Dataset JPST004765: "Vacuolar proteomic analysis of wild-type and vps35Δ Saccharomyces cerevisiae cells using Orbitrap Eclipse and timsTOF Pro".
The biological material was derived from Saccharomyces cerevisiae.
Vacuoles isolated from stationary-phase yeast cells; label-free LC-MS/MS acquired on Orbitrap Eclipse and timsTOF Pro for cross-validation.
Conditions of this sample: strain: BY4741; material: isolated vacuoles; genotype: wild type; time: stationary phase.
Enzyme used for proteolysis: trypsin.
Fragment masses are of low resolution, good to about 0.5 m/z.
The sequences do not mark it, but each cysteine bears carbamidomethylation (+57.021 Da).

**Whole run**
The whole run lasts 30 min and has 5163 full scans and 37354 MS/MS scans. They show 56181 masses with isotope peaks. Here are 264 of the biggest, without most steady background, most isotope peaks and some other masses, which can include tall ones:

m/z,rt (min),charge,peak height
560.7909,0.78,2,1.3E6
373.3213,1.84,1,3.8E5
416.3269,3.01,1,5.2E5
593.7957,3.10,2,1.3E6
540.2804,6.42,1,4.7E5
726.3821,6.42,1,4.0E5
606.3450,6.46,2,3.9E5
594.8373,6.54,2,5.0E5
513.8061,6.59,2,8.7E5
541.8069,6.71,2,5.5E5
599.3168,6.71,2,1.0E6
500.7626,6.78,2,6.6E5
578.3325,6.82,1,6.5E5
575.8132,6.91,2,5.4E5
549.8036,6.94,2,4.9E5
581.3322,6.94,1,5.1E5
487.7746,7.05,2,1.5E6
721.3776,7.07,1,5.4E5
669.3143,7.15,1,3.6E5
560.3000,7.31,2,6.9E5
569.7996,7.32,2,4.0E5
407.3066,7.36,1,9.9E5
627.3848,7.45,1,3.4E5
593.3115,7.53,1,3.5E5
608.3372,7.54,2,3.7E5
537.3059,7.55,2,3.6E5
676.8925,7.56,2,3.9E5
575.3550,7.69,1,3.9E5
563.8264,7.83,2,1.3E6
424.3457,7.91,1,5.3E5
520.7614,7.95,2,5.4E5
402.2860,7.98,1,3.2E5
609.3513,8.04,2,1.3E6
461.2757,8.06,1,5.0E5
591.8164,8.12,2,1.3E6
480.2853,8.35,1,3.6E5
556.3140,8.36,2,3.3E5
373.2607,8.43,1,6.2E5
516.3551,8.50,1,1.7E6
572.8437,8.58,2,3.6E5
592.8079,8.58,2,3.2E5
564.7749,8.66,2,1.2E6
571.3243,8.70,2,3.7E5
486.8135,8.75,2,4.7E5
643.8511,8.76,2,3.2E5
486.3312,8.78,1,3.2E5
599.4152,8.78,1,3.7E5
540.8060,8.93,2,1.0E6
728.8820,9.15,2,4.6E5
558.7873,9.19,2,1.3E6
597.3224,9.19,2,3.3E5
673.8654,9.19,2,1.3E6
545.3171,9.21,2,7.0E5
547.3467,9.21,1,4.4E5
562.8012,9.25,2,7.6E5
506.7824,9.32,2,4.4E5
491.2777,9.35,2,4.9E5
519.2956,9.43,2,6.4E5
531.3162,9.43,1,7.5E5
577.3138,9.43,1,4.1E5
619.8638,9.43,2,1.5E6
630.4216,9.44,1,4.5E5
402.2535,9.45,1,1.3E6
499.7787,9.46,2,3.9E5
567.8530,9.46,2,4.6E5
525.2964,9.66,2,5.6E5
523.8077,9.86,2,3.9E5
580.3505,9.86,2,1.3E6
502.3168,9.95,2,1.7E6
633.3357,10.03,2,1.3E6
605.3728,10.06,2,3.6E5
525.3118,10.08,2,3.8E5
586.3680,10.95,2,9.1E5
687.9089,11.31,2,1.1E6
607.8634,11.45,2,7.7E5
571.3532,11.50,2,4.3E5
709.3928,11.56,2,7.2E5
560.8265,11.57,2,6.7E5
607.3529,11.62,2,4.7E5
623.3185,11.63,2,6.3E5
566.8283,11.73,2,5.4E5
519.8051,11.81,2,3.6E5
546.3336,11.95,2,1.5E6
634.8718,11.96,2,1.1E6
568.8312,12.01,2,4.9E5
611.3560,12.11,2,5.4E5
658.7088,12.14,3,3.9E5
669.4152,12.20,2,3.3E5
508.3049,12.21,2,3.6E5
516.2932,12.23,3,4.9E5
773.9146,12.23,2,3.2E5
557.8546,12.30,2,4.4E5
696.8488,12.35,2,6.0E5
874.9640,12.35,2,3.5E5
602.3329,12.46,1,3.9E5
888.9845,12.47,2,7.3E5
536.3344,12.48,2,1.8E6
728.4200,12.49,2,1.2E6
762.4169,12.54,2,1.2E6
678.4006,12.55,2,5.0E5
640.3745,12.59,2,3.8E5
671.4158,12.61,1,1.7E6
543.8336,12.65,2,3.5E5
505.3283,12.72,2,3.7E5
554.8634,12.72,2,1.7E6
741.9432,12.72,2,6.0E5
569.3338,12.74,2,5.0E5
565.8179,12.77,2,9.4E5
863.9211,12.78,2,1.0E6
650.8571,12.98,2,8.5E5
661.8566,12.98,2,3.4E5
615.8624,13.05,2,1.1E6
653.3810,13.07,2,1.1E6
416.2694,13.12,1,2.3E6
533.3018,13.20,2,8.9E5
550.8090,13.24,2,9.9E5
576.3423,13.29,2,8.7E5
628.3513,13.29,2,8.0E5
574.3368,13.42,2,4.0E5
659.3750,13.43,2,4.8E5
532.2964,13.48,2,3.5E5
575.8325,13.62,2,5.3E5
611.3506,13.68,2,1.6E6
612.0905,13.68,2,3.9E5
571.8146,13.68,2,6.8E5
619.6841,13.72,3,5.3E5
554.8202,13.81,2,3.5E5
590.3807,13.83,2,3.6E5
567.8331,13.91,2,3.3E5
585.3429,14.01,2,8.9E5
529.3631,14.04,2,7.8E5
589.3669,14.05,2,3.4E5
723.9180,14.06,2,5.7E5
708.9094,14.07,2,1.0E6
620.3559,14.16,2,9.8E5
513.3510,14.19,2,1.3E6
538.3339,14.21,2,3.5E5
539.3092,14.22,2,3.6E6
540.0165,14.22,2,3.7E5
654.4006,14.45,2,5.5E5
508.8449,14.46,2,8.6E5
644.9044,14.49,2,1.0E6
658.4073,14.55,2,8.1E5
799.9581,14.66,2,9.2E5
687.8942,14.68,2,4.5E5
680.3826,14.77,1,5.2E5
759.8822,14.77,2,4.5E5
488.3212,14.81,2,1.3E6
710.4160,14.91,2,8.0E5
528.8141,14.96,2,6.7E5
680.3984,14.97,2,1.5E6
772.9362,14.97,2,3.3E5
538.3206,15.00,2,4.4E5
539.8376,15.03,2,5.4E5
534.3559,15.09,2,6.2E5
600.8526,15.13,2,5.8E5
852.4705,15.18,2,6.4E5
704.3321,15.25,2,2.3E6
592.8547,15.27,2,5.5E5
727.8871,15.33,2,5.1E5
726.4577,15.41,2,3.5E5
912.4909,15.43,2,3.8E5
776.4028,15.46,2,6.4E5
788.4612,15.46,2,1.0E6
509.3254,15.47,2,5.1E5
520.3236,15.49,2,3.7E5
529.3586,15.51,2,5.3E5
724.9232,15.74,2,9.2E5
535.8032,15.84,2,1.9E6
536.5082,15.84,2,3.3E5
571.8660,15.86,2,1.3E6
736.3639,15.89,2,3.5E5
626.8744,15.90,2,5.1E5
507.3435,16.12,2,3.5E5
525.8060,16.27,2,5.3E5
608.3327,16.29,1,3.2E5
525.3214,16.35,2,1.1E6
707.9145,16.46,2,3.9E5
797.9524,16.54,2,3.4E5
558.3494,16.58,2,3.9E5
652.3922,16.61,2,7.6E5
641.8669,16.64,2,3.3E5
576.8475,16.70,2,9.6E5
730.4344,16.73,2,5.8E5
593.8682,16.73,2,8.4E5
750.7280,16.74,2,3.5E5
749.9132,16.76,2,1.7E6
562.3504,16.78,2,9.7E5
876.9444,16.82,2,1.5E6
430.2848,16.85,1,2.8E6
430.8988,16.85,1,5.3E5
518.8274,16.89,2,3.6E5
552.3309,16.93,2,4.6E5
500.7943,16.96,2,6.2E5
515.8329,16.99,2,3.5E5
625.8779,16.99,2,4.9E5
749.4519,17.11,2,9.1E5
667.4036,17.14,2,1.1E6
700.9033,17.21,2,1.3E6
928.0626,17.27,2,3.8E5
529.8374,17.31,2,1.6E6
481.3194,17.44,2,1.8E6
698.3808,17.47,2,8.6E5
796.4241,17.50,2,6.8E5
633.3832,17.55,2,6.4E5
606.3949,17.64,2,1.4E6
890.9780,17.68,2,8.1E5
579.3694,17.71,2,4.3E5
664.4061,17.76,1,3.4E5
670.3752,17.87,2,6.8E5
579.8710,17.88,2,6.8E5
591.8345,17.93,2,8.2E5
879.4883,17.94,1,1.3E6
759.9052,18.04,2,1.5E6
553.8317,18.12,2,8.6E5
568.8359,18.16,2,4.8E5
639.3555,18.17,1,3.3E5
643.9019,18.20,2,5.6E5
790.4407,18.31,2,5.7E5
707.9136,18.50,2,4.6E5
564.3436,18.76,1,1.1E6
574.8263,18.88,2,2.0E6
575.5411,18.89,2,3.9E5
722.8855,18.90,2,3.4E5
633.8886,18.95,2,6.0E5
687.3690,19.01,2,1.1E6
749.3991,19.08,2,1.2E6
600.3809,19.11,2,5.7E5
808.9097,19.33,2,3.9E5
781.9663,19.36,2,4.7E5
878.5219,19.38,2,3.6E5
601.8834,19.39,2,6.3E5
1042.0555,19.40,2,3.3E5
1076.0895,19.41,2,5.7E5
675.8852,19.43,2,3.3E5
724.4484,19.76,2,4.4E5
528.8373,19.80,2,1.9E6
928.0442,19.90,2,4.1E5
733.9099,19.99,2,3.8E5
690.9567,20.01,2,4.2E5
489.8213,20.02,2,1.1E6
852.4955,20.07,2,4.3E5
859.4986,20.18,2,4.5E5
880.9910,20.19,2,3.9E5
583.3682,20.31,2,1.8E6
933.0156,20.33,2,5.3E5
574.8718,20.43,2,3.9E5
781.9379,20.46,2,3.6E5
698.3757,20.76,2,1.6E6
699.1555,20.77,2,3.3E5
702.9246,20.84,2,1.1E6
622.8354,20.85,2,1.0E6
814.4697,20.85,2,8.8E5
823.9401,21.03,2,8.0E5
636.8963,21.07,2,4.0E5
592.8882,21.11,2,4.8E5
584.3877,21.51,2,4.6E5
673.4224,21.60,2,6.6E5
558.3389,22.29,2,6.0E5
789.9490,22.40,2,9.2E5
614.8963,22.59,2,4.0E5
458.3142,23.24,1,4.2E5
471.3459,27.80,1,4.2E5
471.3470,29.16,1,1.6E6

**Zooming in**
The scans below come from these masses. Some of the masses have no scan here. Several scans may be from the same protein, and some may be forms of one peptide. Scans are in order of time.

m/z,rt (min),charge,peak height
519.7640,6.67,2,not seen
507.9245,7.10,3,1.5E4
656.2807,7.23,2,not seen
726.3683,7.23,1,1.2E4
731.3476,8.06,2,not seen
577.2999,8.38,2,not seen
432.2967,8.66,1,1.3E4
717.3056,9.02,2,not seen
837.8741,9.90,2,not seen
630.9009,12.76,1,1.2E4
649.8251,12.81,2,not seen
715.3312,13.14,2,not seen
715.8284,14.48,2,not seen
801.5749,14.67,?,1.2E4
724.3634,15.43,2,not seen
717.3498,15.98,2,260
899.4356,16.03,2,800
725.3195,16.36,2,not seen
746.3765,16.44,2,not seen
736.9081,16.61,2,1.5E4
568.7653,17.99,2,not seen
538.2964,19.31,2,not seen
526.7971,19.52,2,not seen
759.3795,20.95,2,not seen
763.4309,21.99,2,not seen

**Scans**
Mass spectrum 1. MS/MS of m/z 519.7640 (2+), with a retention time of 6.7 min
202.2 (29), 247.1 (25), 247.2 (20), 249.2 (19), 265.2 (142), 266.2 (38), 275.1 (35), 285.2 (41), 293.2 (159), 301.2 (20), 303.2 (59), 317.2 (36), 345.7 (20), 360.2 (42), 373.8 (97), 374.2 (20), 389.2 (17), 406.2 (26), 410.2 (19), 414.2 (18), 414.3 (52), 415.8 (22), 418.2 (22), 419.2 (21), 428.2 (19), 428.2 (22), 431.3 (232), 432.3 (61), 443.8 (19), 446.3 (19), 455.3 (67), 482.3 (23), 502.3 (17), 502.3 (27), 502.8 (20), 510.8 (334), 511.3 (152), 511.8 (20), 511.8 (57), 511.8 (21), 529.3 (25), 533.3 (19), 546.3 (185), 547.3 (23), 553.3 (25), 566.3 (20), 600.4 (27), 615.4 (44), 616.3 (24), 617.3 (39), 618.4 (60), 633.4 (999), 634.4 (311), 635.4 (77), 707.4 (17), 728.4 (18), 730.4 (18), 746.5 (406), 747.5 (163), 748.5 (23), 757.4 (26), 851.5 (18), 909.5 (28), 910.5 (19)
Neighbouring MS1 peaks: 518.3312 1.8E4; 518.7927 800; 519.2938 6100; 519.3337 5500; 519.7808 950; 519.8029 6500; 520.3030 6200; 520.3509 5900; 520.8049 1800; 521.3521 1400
Match: EYISDQRK
P(correct): 0.99
Protein: Lysophosphatidic acid:oleoyl-CoA acyltransferase 1 (LOA1, Q06508)
Fragment assignments:
265.2  a2
275.1  b2-H2O
285.2  y2-H2O
293.2  b2
303.2  y2
317.2  y5(2+)
373.8  y6(2+)
406.2  b3
414.3  y3-NH3
431.3  y3
432.3  y3 isotope
455.3  y7(2+)
510.8  precursor-H2O(2+)
529.3  y4-NH3
546.3  y4
547.3  y4 isotope
615.4  y5-H2O
633.4  y5
634.4  y5 isotope
746.5  y6
747.5  y6 isotope
909.5  y7
910.5  y7 isotope

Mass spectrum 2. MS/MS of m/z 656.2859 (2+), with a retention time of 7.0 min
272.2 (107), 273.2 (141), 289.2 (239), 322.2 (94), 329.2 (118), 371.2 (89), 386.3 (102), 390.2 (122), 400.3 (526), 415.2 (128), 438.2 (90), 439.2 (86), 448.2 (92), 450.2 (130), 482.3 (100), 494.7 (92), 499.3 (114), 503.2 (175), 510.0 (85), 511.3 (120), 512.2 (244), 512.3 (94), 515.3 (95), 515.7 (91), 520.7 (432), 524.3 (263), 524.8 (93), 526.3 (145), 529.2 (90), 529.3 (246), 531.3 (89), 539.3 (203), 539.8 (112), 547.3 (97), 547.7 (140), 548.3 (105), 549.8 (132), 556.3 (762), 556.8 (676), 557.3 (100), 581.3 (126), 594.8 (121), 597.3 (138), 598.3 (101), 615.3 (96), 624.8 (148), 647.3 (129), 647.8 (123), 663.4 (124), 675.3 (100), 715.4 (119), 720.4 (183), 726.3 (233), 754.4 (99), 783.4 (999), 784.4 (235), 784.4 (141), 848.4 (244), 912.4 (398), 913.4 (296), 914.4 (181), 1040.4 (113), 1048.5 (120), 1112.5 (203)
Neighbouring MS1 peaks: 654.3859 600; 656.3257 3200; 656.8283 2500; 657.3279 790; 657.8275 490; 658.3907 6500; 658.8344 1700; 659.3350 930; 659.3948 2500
Match: SIAQEGEM(ox)QM(ox)R
P(correct): 0.99
Protein: Phosphate metabolism protein 7 (PHM7, Q12252)
Fragment assignments:
272.2  b3
322.2  y2
400.3  b4
450.2  y3
511.3  b5-H2O
512.2  b5-NH3
520.7  y8(2+)
529.3  b5
556.3  y9(2+)
597.3  y4
647.3  precursor-H2O(2+)
715.4  b7
726.3  y5
783.4  y6
784.4  y6 isotope
912.4  y7
913.4  y7 isotope
1040.4  y8

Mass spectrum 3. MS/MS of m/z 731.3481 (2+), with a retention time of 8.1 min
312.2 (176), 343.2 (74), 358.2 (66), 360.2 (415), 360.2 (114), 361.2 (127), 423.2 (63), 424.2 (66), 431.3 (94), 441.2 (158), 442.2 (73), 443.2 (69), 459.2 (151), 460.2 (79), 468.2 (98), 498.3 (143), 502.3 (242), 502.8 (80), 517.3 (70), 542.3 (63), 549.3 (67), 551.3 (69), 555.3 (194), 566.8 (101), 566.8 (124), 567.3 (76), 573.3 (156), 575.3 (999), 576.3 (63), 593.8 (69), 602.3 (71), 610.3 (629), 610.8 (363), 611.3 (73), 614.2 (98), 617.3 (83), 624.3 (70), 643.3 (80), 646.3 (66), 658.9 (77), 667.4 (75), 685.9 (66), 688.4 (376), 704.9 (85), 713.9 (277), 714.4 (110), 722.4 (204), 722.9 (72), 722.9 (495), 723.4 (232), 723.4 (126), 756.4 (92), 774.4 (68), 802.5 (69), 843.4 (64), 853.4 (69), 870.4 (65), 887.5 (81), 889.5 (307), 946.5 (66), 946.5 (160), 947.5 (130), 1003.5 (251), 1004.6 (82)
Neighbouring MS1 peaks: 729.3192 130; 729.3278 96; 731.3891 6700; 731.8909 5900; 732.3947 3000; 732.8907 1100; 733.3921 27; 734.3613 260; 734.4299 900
Match: EISEGGSNLSQGQR
P(correct): 0.99
Protein: ATP-dependent bile acid permease (YBT1, P32386)
Fragment assignments:
312.2  b3-H2O
343.2  y3-NH3
360.2  y3
431.3  a4
441.2  b4-H2O
459.2  b4
498.3  b5-H2O
502.3  y10(2+)
555.3  b6-H2O
566.8  y11(2+)
573.3  b6
575.3  y5
576.3  y5 isotope
610.3  y12(2+)
688.4  y6
722.4  precursor-H2O(2+)
756.4  b8-H2O
774.4  b8
802.5  y7
870.4  b9-NH3
887.5  b9
889.5  y8
946.5  y9
1003.5  y10
1004.6  y10 isotope

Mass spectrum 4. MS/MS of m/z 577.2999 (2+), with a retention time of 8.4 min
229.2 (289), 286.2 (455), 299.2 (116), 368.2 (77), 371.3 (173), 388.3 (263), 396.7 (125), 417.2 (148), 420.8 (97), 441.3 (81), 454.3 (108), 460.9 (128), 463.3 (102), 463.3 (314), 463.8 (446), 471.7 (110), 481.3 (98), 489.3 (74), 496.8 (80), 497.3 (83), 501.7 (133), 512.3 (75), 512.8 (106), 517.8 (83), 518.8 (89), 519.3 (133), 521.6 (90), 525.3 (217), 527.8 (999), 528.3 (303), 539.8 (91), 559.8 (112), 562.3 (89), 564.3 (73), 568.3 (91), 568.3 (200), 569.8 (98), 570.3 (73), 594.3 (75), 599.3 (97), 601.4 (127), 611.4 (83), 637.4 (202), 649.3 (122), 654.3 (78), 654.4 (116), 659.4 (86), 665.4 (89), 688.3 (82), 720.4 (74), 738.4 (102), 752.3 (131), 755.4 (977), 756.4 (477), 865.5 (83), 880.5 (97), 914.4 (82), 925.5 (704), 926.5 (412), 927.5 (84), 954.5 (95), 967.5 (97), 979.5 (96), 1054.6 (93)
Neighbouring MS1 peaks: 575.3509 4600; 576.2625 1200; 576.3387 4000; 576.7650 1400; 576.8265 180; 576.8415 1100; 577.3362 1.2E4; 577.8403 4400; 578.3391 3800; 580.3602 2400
Match: VEGITEHVNR
P(correct): 0.99
Protein: Pyridoxamine 5'-phosphate oxidase (PDX3, P38075)
Fragment assignments:
229.2  b2
286.2  b3
371.3  a4 or y3-NH3
388.3  y3
463.3  y8(2+)
525.3  y4
527.8  y9(2+)
568.3  precursor-H2O(2+)
601.4  a6
611.4  b6-H2O
637.4  y5-NH3
654.4  y5
738.4  y6-NH3 or a7
755.4  y6
756.4  y6 isotope
865.5  b8
925.5  y8
926.5  y8 isotope
979.5  b9
1054.6  y9

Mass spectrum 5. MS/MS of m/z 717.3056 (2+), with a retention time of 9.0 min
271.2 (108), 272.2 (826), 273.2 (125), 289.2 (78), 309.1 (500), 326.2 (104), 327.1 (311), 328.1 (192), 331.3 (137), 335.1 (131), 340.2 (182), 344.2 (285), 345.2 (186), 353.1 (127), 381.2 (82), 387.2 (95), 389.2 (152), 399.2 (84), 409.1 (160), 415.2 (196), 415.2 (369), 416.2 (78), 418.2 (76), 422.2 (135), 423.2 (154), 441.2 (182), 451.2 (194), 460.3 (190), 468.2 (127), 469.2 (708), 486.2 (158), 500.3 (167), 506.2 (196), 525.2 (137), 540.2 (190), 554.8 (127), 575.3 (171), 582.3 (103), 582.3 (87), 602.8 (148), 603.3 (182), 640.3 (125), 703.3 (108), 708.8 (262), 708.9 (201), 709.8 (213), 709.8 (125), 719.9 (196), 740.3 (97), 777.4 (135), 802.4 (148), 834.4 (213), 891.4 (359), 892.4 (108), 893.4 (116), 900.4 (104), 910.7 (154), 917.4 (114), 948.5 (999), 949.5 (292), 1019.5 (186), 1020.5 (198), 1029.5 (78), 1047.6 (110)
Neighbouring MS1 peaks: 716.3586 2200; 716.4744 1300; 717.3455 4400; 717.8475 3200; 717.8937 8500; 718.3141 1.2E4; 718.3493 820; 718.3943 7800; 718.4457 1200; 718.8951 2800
Match: DNNAAGGGEFNDPR
P(correct): 0.99
Protein: Coupling of ubiquitin conjugation to ER degradation protein 1 (CUE1, P38428)
Fragment assignments:
272.2  y2
326.2  b3-H2O
327.1  b3-NH3
344.2  b3
387.2  y3
415.2  b4
416.2  b4 isotope
468.2  b5-H2O
469.2  b5-NH3
486.2  b5
525.2  b6-H2O
582.3  b7-H2O
602.8  y12(2+)
640.3  b8-NH3
777.4  y6
834.4  y7
891.4  y8
892.4  y8 isotope
948.5  y9
949.5  y9 isotope
1019.5  y10
1029.5  b11-H2O

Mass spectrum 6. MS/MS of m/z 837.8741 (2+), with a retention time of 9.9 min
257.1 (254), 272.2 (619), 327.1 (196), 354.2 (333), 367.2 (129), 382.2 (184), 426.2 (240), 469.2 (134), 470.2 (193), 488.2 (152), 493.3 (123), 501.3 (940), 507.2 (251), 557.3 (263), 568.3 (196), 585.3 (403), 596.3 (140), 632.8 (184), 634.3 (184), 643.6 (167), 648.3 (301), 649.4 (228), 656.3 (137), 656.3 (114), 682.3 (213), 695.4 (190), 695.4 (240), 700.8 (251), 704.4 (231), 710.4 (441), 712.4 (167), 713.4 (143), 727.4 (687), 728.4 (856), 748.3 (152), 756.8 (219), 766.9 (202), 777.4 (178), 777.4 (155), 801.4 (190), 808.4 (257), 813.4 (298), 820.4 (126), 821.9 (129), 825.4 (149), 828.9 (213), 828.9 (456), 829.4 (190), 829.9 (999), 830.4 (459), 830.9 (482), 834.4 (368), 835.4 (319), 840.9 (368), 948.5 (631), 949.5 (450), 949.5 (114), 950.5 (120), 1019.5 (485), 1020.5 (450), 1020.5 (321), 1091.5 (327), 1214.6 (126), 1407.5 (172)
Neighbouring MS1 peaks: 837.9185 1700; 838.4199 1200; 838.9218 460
Compared with scan 5, this peptide measures about 241.14 Da heavier. The peaks in common include scan 5's y2, y6, y7, y9 and y10. Shifted by that mass: scan 5's b3 to 585.3 (b6 here), b4 to 656.3 (b7 here), b5 to 727.4 (b8 here).
Match: AAVDNNAAGGGEFNDPR
P(correct): 0.99
Protein: Coupling of ubiquitin conjugation to ER degradation protein 1 (CUE1, P38428)
Fragment assignments:
272.2  y2
501.3  y4
557.3  a6
568.3  b6-NH3
585.3  b6
648.3  y5
656.3  b7
710.4  b8-NH3
727.4  b8
766.9  y15(2+)
777.4  y6
813.4  a10
828.9  precursor-H2O(2+)
834.4  y7
948.5  y9
949.5  y9 isotope
1019.5  y10

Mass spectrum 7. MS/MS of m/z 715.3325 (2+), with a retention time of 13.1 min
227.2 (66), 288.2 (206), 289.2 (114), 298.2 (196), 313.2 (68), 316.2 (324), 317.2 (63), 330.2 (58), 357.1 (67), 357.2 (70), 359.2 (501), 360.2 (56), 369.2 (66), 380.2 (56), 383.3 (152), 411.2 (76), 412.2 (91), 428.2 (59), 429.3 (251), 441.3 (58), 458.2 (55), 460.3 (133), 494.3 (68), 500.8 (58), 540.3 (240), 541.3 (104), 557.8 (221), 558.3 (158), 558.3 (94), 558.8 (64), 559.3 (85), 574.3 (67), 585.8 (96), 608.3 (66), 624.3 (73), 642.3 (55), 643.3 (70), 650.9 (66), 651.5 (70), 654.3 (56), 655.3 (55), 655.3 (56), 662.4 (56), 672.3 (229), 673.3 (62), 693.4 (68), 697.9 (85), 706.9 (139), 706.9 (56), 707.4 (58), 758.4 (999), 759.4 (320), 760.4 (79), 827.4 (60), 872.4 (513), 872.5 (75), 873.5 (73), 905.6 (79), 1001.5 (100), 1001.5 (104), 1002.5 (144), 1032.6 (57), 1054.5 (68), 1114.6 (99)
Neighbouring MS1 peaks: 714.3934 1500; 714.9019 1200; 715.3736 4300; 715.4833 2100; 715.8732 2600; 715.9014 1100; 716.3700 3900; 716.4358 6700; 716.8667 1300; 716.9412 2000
Match: EWLENPSNTPDK
P(correct): 0.99
Protein: Fatty acid synthase subunit beta (FAS1, P07149)
Fragment assignments:
288.2  a2
298.2  b2-H2O
316.2  b2
359.2  y3
360.2  y3 isotope
411.2  b3-H2O
412.2  b3-NH3
429.3  b3
460.3  y4
540.3  b4-H2O
541.3  b4-H2O isotope
557.8  y10(2+)
558.3  b4
574.3  y5
643.3  y6-H2O
650.9  y11(2+)
654.3  b5-H2O
655.3  b5-NH3
672.3  b5
673.3  b5 isotope
758.4  y7
759.4  y7 isotope
872.4  y8
1001.5  y9
1054.5  b9-NH3
1114.6  y10

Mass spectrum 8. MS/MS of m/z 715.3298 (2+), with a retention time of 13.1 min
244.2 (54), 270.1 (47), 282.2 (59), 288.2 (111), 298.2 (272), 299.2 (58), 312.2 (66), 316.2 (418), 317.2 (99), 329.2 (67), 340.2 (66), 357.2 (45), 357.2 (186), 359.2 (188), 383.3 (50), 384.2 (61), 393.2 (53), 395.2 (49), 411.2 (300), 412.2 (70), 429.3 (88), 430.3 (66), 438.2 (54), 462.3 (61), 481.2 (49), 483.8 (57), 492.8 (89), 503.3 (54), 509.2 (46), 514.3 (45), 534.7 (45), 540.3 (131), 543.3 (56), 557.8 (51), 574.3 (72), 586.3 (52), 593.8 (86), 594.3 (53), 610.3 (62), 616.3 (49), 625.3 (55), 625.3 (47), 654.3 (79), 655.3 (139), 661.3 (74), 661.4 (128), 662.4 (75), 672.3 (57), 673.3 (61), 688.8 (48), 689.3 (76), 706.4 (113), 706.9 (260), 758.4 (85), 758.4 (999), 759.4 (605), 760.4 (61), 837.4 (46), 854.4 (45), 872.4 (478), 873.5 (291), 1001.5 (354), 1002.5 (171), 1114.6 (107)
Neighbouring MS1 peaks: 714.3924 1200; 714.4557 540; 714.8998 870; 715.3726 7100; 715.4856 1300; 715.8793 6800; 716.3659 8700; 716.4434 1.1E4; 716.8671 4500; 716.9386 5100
Same precursor as scan 7 and at about the same time. Shared peaks include scan 7's b5, y3, y5, y7, y8, y9, y10 and y10(2+).
Match: EWLENPSNTPDK
P(correct): 0.99
Protein: Fatty acid synthase subunit beta (FAS1, P07149)
Fragment assignments:
244.2  y2-H2O
288.2  a2
298.2  b2-H2O
316.2  b2
359.2  y3
411.2  b3-H2O
429.3  b3
540.3  b4-H2O
557.8  y10(2+)
574.3  y5
654.3  b5-H2O
655.3  b5-NH3
661.4  y6
672.3  b5
706.4  precursor-H2O(2+)
758.4  y7
759.4  y7 isotope
854.4  y8-H2O
872.4  y8
873.5  y8 isotope
1001.5  y9
1002.5  y9 isotope
1114.6  y10

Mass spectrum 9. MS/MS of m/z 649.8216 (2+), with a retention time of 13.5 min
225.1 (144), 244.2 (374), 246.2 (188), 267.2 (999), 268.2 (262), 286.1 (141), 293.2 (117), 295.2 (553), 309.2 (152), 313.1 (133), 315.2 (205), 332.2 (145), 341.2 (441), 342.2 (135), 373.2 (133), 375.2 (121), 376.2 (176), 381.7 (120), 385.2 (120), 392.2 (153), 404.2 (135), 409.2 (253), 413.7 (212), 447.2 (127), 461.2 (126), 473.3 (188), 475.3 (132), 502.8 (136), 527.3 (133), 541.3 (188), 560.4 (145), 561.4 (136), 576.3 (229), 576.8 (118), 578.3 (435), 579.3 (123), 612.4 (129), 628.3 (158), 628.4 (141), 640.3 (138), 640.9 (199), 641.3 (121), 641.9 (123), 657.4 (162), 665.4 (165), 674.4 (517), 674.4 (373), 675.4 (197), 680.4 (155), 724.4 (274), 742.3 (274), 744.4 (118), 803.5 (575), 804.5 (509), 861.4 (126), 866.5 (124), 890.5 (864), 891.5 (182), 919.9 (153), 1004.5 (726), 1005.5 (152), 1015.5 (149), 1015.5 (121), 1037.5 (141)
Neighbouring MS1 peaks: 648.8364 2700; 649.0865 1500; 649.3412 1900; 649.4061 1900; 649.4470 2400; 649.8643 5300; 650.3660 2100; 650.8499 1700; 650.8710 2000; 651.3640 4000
Match: FFNSENSNIVK
P(correct): 0.99
Protein: ATP-dependent RNA helicase DED1 (DED1, P06634)
Fragment assignments:
246.2  y2
267.2  a2
295.2  b2
341.2  y3-H2O
392.2  b3-NH3
409.2  b3
473.3  y4
502.8  y9(2+)
560.4  y5
576.3  y10(2+)
640.9  precursor-H2O(2+)
657.4  y6-NH3
674.4  y6
803.5  y7
890.5  y8
891.5  y8 isotope
1004.5  y9
1005.5  y9 isotope

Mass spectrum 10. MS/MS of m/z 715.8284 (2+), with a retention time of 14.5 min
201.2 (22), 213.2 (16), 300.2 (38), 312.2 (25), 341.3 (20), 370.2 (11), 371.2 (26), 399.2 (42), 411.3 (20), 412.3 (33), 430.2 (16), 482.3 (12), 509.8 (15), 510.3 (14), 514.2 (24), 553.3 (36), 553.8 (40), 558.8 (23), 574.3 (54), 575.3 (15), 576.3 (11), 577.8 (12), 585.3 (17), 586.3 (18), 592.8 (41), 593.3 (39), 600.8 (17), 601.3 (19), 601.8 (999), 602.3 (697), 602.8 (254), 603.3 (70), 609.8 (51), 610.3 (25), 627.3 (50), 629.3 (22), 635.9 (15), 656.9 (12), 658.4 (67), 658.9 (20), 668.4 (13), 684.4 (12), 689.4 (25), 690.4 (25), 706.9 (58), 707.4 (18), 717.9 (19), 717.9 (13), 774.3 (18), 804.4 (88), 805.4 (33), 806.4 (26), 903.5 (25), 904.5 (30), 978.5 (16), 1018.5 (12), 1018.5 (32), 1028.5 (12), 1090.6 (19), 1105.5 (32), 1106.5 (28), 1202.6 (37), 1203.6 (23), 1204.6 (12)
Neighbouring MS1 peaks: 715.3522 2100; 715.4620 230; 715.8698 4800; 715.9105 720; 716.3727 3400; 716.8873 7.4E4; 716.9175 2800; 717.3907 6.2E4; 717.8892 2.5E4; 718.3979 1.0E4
Match: DLPSDVDDYVHR
P(correct): 0.99
Protein: ATP-dependent RNA helicase DED1 (DED1, P06634)
Fragment assignments:
201.2  a2
312.2  y2
411.3  y3
553.3  y9(2+)
574.3  y4
575.3  y4 isotope
592.8  y10-H2O(2+)
601.8  y10(2+)
610.3  b6-NH3
627.3  b6
658.4  y11(2+)
689.4  y5
706.9  precursor-H2O(2+)
804.4  y6
805.4  y6 isotope
903.5  y7
1018.5  y8
1105.5  y9
1202.6  y10
1203.6  y10 isotope

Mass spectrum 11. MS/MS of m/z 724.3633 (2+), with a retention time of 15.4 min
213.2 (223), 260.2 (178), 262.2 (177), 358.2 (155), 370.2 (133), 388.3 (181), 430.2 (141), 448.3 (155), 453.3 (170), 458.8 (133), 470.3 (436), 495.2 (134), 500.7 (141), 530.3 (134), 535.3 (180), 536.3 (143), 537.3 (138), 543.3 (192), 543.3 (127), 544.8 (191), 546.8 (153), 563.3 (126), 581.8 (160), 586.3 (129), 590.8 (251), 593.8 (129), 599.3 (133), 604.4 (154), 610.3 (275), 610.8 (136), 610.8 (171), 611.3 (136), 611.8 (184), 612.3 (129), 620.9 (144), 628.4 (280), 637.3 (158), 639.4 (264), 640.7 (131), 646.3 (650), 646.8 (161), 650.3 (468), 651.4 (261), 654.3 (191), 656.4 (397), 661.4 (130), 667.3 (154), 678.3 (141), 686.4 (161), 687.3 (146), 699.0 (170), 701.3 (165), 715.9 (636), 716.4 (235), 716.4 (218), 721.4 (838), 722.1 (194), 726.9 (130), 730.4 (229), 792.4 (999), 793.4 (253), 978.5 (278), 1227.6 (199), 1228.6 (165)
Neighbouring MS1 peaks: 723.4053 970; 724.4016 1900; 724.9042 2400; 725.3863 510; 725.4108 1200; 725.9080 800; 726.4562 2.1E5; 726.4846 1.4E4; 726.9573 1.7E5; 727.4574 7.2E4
Match: LIENWAADSVSSR
P(correct): 0.99
Protein: Fatty acid synthase subunit beta (FAS1, P07149)
Fragment assignments:
262.2  y2
448.3  y4
453.3  b4-NH3
470.3  b4
535.3  y5
546.8  y10(2+)
628.4  a5
639.4  b5-NH3
650.3  y6
651.4  y6 isotope
656.4  b5
721.4  y7
792.4  y8
793.4  y8 isotope
978.5  y9

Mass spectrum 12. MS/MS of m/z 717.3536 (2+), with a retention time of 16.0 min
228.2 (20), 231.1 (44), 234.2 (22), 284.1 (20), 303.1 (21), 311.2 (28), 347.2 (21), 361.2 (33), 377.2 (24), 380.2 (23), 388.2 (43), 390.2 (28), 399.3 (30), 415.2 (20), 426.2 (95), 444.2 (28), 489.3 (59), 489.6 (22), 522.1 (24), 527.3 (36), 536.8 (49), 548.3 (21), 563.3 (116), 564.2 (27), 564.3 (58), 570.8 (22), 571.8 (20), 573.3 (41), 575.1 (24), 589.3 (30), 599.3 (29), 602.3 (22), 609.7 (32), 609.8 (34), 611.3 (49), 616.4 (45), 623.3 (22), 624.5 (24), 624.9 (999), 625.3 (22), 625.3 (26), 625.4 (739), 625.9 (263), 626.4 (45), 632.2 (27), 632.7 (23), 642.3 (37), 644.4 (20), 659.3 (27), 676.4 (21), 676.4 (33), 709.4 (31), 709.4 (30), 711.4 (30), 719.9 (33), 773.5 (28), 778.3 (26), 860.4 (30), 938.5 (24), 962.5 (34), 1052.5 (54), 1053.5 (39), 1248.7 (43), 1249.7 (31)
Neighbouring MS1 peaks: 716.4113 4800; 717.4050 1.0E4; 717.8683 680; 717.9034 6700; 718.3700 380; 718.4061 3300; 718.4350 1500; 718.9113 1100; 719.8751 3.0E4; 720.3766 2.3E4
Match: not identified

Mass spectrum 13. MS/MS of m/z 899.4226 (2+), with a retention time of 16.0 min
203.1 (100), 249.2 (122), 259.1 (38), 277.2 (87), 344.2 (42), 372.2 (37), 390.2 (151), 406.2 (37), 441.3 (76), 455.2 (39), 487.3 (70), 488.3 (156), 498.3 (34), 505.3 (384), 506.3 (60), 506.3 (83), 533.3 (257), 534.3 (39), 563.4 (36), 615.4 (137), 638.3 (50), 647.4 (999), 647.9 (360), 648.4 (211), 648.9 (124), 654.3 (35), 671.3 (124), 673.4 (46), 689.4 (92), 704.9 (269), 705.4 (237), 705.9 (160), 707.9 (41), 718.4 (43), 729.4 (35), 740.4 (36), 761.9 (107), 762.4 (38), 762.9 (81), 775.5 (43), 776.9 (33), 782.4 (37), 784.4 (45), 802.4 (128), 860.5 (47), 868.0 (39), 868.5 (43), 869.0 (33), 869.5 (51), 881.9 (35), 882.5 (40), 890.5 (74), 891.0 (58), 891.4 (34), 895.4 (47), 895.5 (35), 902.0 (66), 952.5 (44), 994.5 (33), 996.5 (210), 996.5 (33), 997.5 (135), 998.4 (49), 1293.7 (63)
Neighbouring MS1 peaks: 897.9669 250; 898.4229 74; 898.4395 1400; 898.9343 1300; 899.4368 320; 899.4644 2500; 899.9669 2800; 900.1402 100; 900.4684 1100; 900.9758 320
Match: EFIDPSITTM(ox)NPAM(ox)AK
P(correct): 0.99
Protein: Lysophosphatidic acid:oleoyl-CoA acyltransferase 1 (LOA1, Q06508)
Fragment assignments:
249.2  a2
259.1  b2-H2O
277.2  b2
372.2  b3-H2O
390.2  b3
487.3  b4-H2O
488.3  b4-NH3
505.3  b4
506.3  b4 isotope
533.3  y5
534.3  y5 isotope
647.4  y6
671.3  b6-H2O
689.4  b6
704.9  y13(2+)
784.4  b7-H2O
802.4  b7
890.5  precursor-H2O(2+)
895.4  y8
996.5  y9
1293.7  y12

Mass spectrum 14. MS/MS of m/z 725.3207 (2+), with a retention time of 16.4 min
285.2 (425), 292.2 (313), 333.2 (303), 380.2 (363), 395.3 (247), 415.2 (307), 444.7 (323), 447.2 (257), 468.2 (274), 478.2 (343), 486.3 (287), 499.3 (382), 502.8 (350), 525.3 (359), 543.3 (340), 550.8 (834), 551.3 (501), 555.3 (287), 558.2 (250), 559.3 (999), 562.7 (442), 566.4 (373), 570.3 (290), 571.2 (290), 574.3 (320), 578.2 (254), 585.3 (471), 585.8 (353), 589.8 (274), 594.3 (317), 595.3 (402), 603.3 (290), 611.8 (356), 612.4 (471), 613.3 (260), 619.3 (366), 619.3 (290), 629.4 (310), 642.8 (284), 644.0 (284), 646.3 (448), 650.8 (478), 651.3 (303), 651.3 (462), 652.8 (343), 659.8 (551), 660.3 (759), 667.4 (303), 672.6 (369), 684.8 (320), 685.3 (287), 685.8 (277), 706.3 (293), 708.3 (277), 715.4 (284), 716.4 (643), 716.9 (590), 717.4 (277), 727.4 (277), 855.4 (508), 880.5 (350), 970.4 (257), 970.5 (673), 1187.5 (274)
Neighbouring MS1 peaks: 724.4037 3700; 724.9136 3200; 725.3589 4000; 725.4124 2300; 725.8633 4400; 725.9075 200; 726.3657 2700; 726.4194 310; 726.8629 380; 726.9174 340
Match: FHVDLNEDM(ox)SNL
P(correct): 0.99
Protein: Coupling of ubiquitin conjugation to ER degradation protein 1 (CUE1, P38428)
Fragment assignments:
285.2  b2
333.2  y3
499.3  b4
578.2  y5-NH3
594.3  b5-H2O
595.3  y5
612.4  b5
642.8  y11-H2O(2+)
706.3  y6-H2O
708.3  b6-H2O
716.4  precursor-H2O(2+)
855.4  b7
970.5  b8
1187.5  b10-NH3

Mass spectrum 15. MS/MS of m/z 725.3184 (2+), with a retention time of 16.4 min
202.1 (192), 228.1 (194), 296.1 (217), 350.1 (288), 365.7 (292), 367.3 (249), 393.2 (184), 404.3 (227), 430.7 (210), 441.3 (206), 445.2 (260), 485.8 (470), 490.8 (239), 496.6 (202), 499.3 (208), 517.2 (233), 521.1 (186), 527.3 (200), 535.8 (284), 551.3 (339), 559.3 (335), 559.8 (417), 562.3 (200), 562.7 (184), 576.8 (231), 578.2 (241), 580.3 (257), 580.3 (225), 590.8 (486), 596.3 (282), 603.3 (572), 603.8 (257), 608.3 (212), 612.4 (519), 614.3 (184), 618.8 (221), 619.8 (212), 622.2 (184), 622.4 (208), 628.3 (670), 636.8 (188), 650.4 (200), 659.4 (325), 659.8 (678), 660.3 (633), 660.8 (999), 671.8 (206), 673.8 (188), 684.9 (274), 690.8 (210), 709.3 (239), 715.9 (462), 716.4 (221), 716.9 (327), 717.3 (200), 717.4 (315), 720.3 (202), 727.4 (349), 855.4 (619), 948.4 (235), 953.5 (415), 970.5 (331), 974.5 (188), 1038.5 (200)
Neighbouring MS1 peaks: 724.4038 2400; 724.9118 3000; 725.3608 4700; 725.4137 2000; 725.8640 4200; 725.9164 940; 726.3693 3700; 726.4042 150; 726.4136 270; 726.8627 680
The same precursor as scan 14 and at about the same time. The peaks in common include scan 14's b4, b5, b7 and b8.
Match: FHVDLNEDM(ox)SNL
P(correct): 0.99
Protein: Coupling of ubiquitin conjugation to ER degradation protein 1 (CUE1, P38428)
Fragment assignments:
228.1  y2-H2O
485.8  b8(2+)
499.3  b4
559.3  b9(2+)
578.2  y5-NH3
612.4  b5
659.8  b11(2+)
709.3  b6-NH3
716.4  precursor-H2O(2+)
855.4  b7
970.5  b8

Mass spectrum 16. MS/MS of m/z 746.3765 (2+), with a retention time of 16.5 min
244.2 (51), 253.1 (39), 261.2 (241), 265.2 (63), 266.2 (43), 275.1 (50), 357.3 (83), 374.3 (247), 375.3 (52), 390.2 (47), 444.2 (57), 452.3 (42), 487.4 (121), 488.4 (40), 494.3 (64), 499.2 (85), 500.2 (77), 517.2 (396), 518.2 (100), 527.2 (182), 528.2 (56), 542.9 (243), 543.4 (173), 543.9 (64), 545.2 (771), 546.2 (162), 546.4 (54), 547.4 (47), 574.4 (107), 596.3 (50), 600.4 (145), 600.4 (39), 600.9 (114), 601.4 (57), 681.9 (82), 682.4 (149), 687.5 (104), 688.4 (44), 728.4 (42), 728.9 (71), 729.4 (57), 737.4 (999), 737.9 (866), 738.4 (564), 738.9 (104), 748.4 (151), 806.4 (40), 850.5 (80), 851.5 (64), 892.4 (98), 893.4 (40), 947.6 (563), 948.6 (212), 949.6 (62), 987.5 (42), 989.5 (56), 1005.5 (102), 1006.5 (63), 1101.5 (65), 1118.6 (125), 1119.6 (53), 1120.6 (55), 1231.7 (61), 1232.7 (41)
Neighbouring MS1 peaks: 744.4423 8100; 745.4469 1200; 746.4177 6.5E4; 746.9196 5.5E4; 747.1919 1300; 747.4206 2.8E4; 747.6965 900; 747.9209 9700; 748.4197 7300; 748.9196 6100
Match: EYDHPYSLLLNK
P(correct): 0.99
Protein: ATP-dependent bile acid permease (YBT1, P32386)
Fragment assignments:
244.2  y2-NH3
261.2  y2
265.2  a2
275.1  b2-H2O
357.3  y3-NH3
374.3  y3
375.3  y3 isotope
390.2  b3-H2O
487.4  y4
488.4  y4 isotope
517.2  a4
527.2  b4-H2O
542.9  y9(2+)
545.2  b4
546.2  b4 isotope
600.4  y5
681.9  y11(2+)
687.5  y6
688.4  y6 isotope
737.4  precursor-H2O(2+)
850.5  y7
892.4  b7
893.4  b7 isotope
947.6  y8
948.6  y8 isotope
987.5  b8-H2O
1005.5  b8
1006.5  b8 isotope
1101.5  b9-NH3
1118.6  b9
1119.6  b9 isotope
1231.7  b10
1232.7  b10 isotope

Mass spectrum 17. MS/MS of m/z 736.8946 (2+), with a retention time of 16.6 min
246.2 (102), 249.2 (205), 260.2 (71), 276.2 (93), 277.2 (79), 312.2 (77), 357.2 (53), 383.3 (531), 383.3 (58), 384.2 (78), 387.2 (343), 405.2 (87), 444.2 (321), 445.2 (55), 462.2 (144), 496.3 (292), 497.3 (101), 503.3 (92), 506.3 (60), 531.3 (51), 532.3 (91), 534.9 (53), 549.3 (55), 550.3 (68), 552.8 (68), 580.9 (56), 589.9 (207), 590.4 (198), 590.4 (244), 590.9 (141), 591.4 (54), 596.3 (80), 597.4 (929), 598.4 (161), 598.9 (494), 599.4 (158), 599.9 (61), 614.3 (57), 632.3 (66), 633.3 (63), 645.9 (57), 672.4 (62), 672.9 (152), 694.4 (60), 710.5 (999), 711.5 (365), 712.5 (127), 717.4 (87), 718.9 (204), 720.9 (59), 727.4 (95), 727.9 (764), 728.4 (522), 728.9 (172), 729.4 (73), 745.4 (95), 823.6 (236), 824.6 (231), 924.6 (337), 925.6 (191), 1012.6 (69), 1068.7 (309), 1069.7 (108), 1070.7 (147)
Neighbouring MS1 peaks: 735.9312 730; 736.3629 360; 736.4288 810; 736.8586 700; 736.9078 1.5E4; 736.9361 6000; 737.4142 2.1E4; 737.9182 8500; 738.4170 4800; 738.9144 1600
Match: EFQGSTILTIAHR
P(correct): 0.99
Protein: ATP-dependent bile acid permease (YBT1, P32386)
Fragment assignments:
249.2  a2
260.2  b2-NH3
277.2  b2
312.2  y2
383.3  y3
387.2  b3-H2O
405.2  b3
444.2  b4-H2O
462.2  b4
496.3  y4
497.3  y4 isotope
506.3  y9(2+)
531.3  b5-H2O
532.3  b5-NH3
534.9  y10(2+)
549.3  b5
589.9  y11-H2O(2+)
597.4  y5
598.4  y5 isotope
598.9  y11(2+)
632.3  b6-H2O
672.4  y12(2+)
710.5  y6
711.5  y6 isotope
727.9  precursor-H2O(2+)
745.4  b7-H2O
823.6  y7
924.6  y8
925.6  y8 isotope
1068.7  y10
1069.7  y10 isotope

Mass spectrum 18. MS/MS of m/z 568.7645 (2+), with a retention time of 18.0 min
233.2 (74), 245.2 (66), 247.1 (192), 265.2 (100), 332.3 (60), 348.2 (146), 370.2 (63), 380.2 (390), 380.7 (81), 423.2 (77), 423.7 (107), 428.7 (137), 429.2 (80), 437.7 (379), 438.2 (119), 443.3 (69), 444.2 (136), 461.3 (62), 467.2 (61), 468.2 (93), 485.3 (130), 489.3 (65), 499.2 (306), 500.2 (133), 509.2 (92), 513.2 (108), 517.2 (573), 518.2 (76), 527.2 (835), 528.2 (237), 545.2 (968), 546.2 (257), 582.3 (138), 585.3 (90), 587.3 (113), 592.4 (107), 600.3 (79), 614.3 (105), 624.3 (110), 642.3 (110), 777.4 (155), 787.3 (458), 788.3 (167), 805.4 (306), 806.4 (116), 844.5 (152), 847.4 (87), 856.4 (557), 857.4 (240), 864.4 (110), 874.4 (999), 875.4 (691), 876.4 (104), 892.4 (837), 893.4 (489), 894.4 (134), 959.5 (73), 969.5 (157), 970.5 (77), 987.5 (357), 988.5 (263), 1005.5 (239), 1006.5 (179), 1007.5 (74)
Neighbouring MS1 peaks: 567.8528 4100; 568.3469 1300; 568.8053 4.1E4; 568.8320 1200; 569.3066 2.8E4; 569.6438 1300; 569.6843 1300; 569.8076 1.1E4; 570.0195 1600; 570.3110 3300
Against scan 16, this peptide measures about 355.22 Da lighter. The peaks in common include scan 16's b4, b7 and b8. Moved by the same mass: that scan's y5 to 245.2 (y2 here), y6 to 332.3 (y3 here), y8 to 592.4 (y5 here).
Match: EYDHPYSLL
P(correct): 0.99
Protein: ATP-dependent bile acid permease (YBT1, P32386)
Fragment assignments:
245.2  y2
265.2  a2
332.3  y3
380.2  a3
527.2  b4-H2O
528.2  b4-H2O isotope
545.2  b4
546.2  b4 isotope
592.4  y5
614.3  a5
624.3  b5-H2O
642.3  b5
777.4  a6
787.3  b6-H2O
788.3  b6-H2O isotope
805.4  b6
806.4  b6 isotope
844.5  y7
864.4  a7
874.4  b7-H2O
875.4  b7-H2O isotope
892.4  b7
893.4  b7 isotope
987.5  b8-H2O
988.5  b8-H2O isotope
1005.5  b8
1006.5  b8 isotope

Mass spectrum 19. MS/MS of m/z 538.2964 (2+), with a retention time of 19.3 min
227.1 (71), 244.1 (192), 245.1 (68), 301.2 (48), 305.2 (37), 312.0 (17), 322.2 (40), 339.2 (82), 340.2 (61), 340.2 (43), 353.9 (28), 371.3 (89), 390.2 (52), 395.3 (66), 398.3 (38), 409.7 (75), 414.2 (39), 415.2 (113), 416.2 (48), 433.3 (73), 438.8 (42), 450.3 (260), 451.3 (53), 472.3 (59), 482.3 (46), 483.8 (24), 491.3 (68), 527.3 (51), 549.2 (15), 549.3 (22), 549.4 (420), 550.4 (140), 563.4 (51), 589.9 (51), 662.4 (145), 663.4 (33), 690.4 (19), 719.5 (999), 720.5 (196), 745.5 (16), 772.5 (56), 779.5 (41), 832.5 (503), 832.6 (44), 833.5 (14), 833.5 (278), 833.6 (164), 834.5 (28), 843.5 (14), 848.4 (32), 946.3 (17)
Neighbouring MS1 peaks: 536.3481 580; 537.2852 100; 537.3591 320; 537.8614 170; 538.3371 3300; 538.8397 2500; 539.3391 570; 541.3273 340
Match: ENIGLSMLAK
P(correct): 0.90
Protein: DNA-directed RNA polymerase III subunit RPC7 (RPC31, P17890)
Fragment assignments:
227.1  b2-NH3
244.1  b2
339.2  b3-H2O
414.2  b4
527.3  b5
549.4  y5
550.4  y5 isotope
662.4  y6
663.4  y6 isotope
719.5  y7
720.5  y7 isotope
745.5  b7
832.5  y8

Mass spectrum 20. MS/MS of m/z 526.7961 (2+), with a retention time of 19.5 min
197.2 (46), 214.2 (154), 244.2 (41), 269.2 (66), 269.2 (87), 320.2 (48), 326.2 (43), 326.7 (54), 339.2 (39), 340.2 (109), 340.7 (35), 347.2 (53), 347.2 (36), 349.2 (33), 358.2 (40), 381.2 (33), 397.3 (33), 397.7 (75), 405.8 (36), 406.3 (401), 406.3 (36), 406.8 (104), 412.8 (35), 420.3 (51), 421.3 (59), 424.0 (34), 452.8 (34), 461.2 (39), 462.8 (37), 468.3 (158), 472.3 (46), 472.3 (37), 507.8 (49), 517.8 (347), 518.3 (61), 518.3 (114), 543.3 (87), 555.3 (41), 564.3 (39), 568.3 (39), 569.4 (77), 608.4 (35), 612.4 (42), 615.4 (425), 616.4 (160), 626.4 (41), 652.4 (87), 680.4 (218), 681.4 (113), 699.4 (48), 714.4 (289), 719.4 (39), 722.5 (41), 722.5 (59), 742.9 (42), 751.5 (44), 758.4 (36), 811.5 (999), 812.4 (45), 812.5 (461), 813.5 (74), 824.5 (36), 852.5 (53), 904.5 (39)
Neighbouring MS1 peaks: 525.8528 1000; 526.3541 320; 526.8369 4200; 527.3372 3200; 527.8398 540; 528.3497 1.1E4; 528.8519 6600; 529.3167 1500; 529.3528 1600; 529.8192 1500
Match: QLPVFQAHI
P(correct): 0.99
Protein: Reticulon-like protein 1 (RTN1, Q04947)
Fragment assignments:
214.2  a2
269.2  y2
339.2  b3
340.2  y3
406.3  y7(2+)
420.3  b4-H2O
421.3  b4-NH3
468.3  y4
517.8  precursor-H2O(2+)
568.3  b5-NH3
615.4  y5
616.4  y5 isotope
714.4  y6
811.5  y7
812.4  y7 isotope
904.5  b8-NH3

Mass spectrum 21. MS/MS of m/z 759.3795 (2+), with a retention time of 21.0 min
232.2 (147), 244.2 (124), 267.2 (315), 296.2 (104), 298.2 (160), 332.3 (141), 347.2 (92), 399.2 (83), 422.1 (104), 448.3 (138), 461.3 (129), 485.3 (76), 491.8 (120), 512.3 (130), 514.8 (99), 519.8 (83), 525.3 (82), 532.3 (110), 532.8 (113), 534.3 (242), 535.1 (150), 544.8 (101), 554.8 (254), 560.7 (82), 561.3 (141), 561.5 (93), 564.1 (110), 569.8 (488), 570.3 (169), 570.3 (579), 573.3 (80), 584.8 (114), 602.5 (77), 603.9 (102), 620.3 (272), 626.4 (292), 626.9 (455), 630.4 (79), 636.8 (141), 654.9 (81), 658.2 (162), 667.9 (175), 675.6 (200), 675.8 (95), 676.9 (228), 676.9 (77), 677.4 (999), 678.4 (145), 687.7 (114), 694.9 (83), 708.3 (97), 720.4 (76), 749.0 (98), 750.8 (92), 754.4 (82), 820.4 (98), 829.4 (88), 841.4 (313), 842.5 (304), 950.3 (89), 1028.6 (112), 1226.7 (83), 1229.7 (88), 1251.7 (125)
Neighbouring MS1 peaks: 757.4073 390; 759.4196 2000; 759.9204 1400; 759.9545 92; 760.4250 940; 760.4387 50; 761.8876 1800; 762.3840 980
Match: EDPRETLPEAITF
P(correct): 0.99
Protein: Pyridoxamine 5'-phosphate oxidase (PDX3, P38075)
Fragment assignments:
267.2  y2
569.8  b10(2+)
677.4  y6
678.4  y6 isotope
694.9  y12(2+)
841.4  b7
1251.7  b11

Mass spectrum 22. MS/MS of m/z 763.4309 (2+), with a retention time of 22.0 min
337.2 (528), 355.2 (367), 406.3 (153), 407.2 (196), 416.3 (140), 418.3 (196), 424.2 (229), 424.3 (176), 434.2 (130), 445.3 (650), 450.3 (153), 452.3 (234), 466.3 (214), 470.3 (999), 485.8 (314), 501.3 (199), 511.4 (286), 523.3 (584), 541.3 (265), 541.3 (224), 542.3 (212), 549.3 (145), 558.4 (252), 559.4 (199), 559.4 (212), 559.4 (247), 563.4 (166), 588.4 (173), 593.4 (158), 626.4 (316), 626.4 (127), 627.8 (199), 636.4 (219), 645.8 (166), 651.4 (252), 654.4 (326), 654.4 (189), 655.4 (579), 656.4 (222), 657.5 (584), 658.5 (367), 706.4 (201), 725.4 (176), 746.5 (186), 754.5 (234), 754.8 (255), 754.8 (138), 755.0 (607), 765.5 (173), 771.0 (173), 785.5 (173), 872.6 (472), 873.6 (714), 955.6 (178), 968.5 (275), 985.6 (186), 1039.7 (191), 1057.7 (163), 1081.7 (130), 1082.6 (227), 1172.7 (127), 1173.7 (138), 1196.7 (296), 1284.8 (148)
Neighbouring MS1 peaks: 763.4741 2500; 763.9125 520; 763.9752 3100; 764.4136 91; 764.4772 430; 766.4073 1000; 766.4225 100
Match: PGSIDAISQVINIAK
P(correct): 0.99
Protein: Fatty acid synthase subunit beta (FAS1, P07149)
Fragment assignments:
337.2  b4-H2O
355.2  b4
445.3  y4
452.3  b5-H2O
470.3  b5
523.3  b6-H2O
541.3  b6
558.4  y5
626.4  a7
636.4  b7-H2O
654.4  b7
657.5  y6
754.5  precursor-H2O(2+)
785.5  y7
872.6  y8
968.5  b10
985.6  y9
1039.7  y10-NH3
1081.7  b11
1284.8  y12

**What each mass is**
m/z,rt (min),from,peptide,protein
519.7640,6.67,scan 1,EYISDQRK,LOA1
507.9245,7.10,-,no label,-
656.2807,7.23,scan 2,SIAQEGEM(ox)QM(ox)R,PHM7
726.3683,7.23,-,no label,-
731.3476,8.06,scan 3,EISEGGSNLSQGQR,YBT1
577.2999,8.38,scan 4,VEGITEHVNR,PDX3
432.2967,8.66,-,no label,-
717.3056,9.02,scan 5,DNNAAGGGEFNDPR,CUE1
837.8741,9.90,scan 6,AAVDNNAAGGGEFNDPR,CUE1
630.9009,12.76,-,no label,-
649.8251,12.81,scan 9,FFNSENSNIVK,DED1
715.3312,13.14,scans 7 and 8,EWLENPSNTPDK,FAS1
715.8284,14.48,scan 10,DLPSDVDDYVHR,DED1
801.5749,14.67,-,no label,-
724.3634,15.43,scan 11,LIENWAADSVSSR,FAS1
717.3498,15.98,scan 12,no label,-
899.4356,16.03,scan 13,EFIDPSITTM(ox)NPAM(ox)AK,LOA1
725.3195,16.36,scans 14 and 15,FHVDLNEDM(ox)SNL,CUE1
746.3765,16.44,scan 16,EYDHPYSLLLNK,YBT1
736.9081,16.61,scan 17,EFQGSTILTIAHR,YBT1
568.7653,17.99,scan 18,EYDHPYSLL,YBT1
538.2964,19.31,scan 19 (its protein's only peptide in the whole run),ENIGLSMLAK,RPC31 (rests on one peptide)
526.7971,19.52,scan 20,QLPVFQAHI,RTN1
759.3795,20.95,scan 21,EDPRETLPEAITF,PDX3
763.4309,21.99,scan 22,PGSIDAISQVINIAK,FAS1

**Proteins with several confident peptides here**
- Scans 1 and 13: 2 peptides of Lysophosphatidic acid:oleoyl-CoA acyltransferase 1 (LOA1, Q06508). These scans cover residues 191-206 and 290-297 of its 300 residues.
- Scans 3, 16, 17 and 18: 4 peptides of ATP-dependent bile acid permease (YBT1, P32386). These scans cover residues 1531-1544, 1584-1596 and 1616-1627 of its 1661 residues.
- Scans 4 and 21: 2 peptides of Pyridoxamine 5'-phosphate oxidase (PDX3, P38075). These scans cover residues 48-60 and 121-130 of its 228 residues.
- Scans 5, 6, 14 and 15: 3 peptides of Coupling of ubiquitin conjugation to ER degradation protein 1 (CUE1, P38428). These scans cover residues 125-141 and 155-166 of its 203 residues.
- Scans 7, 8, 11 and 22: 3 peptides of Fatty acid synthase subunit beta (FAS1, P07149). These scans cover residues 217-228, 707-721 and 1592-1604 of its 2051 residues.
- Scans 9 and 10: 2 peptides of ATP-dependent RNA helicase DED1 (DED1, P06634). These scans cover residues 475-486 and 502-512 of its 604 residues.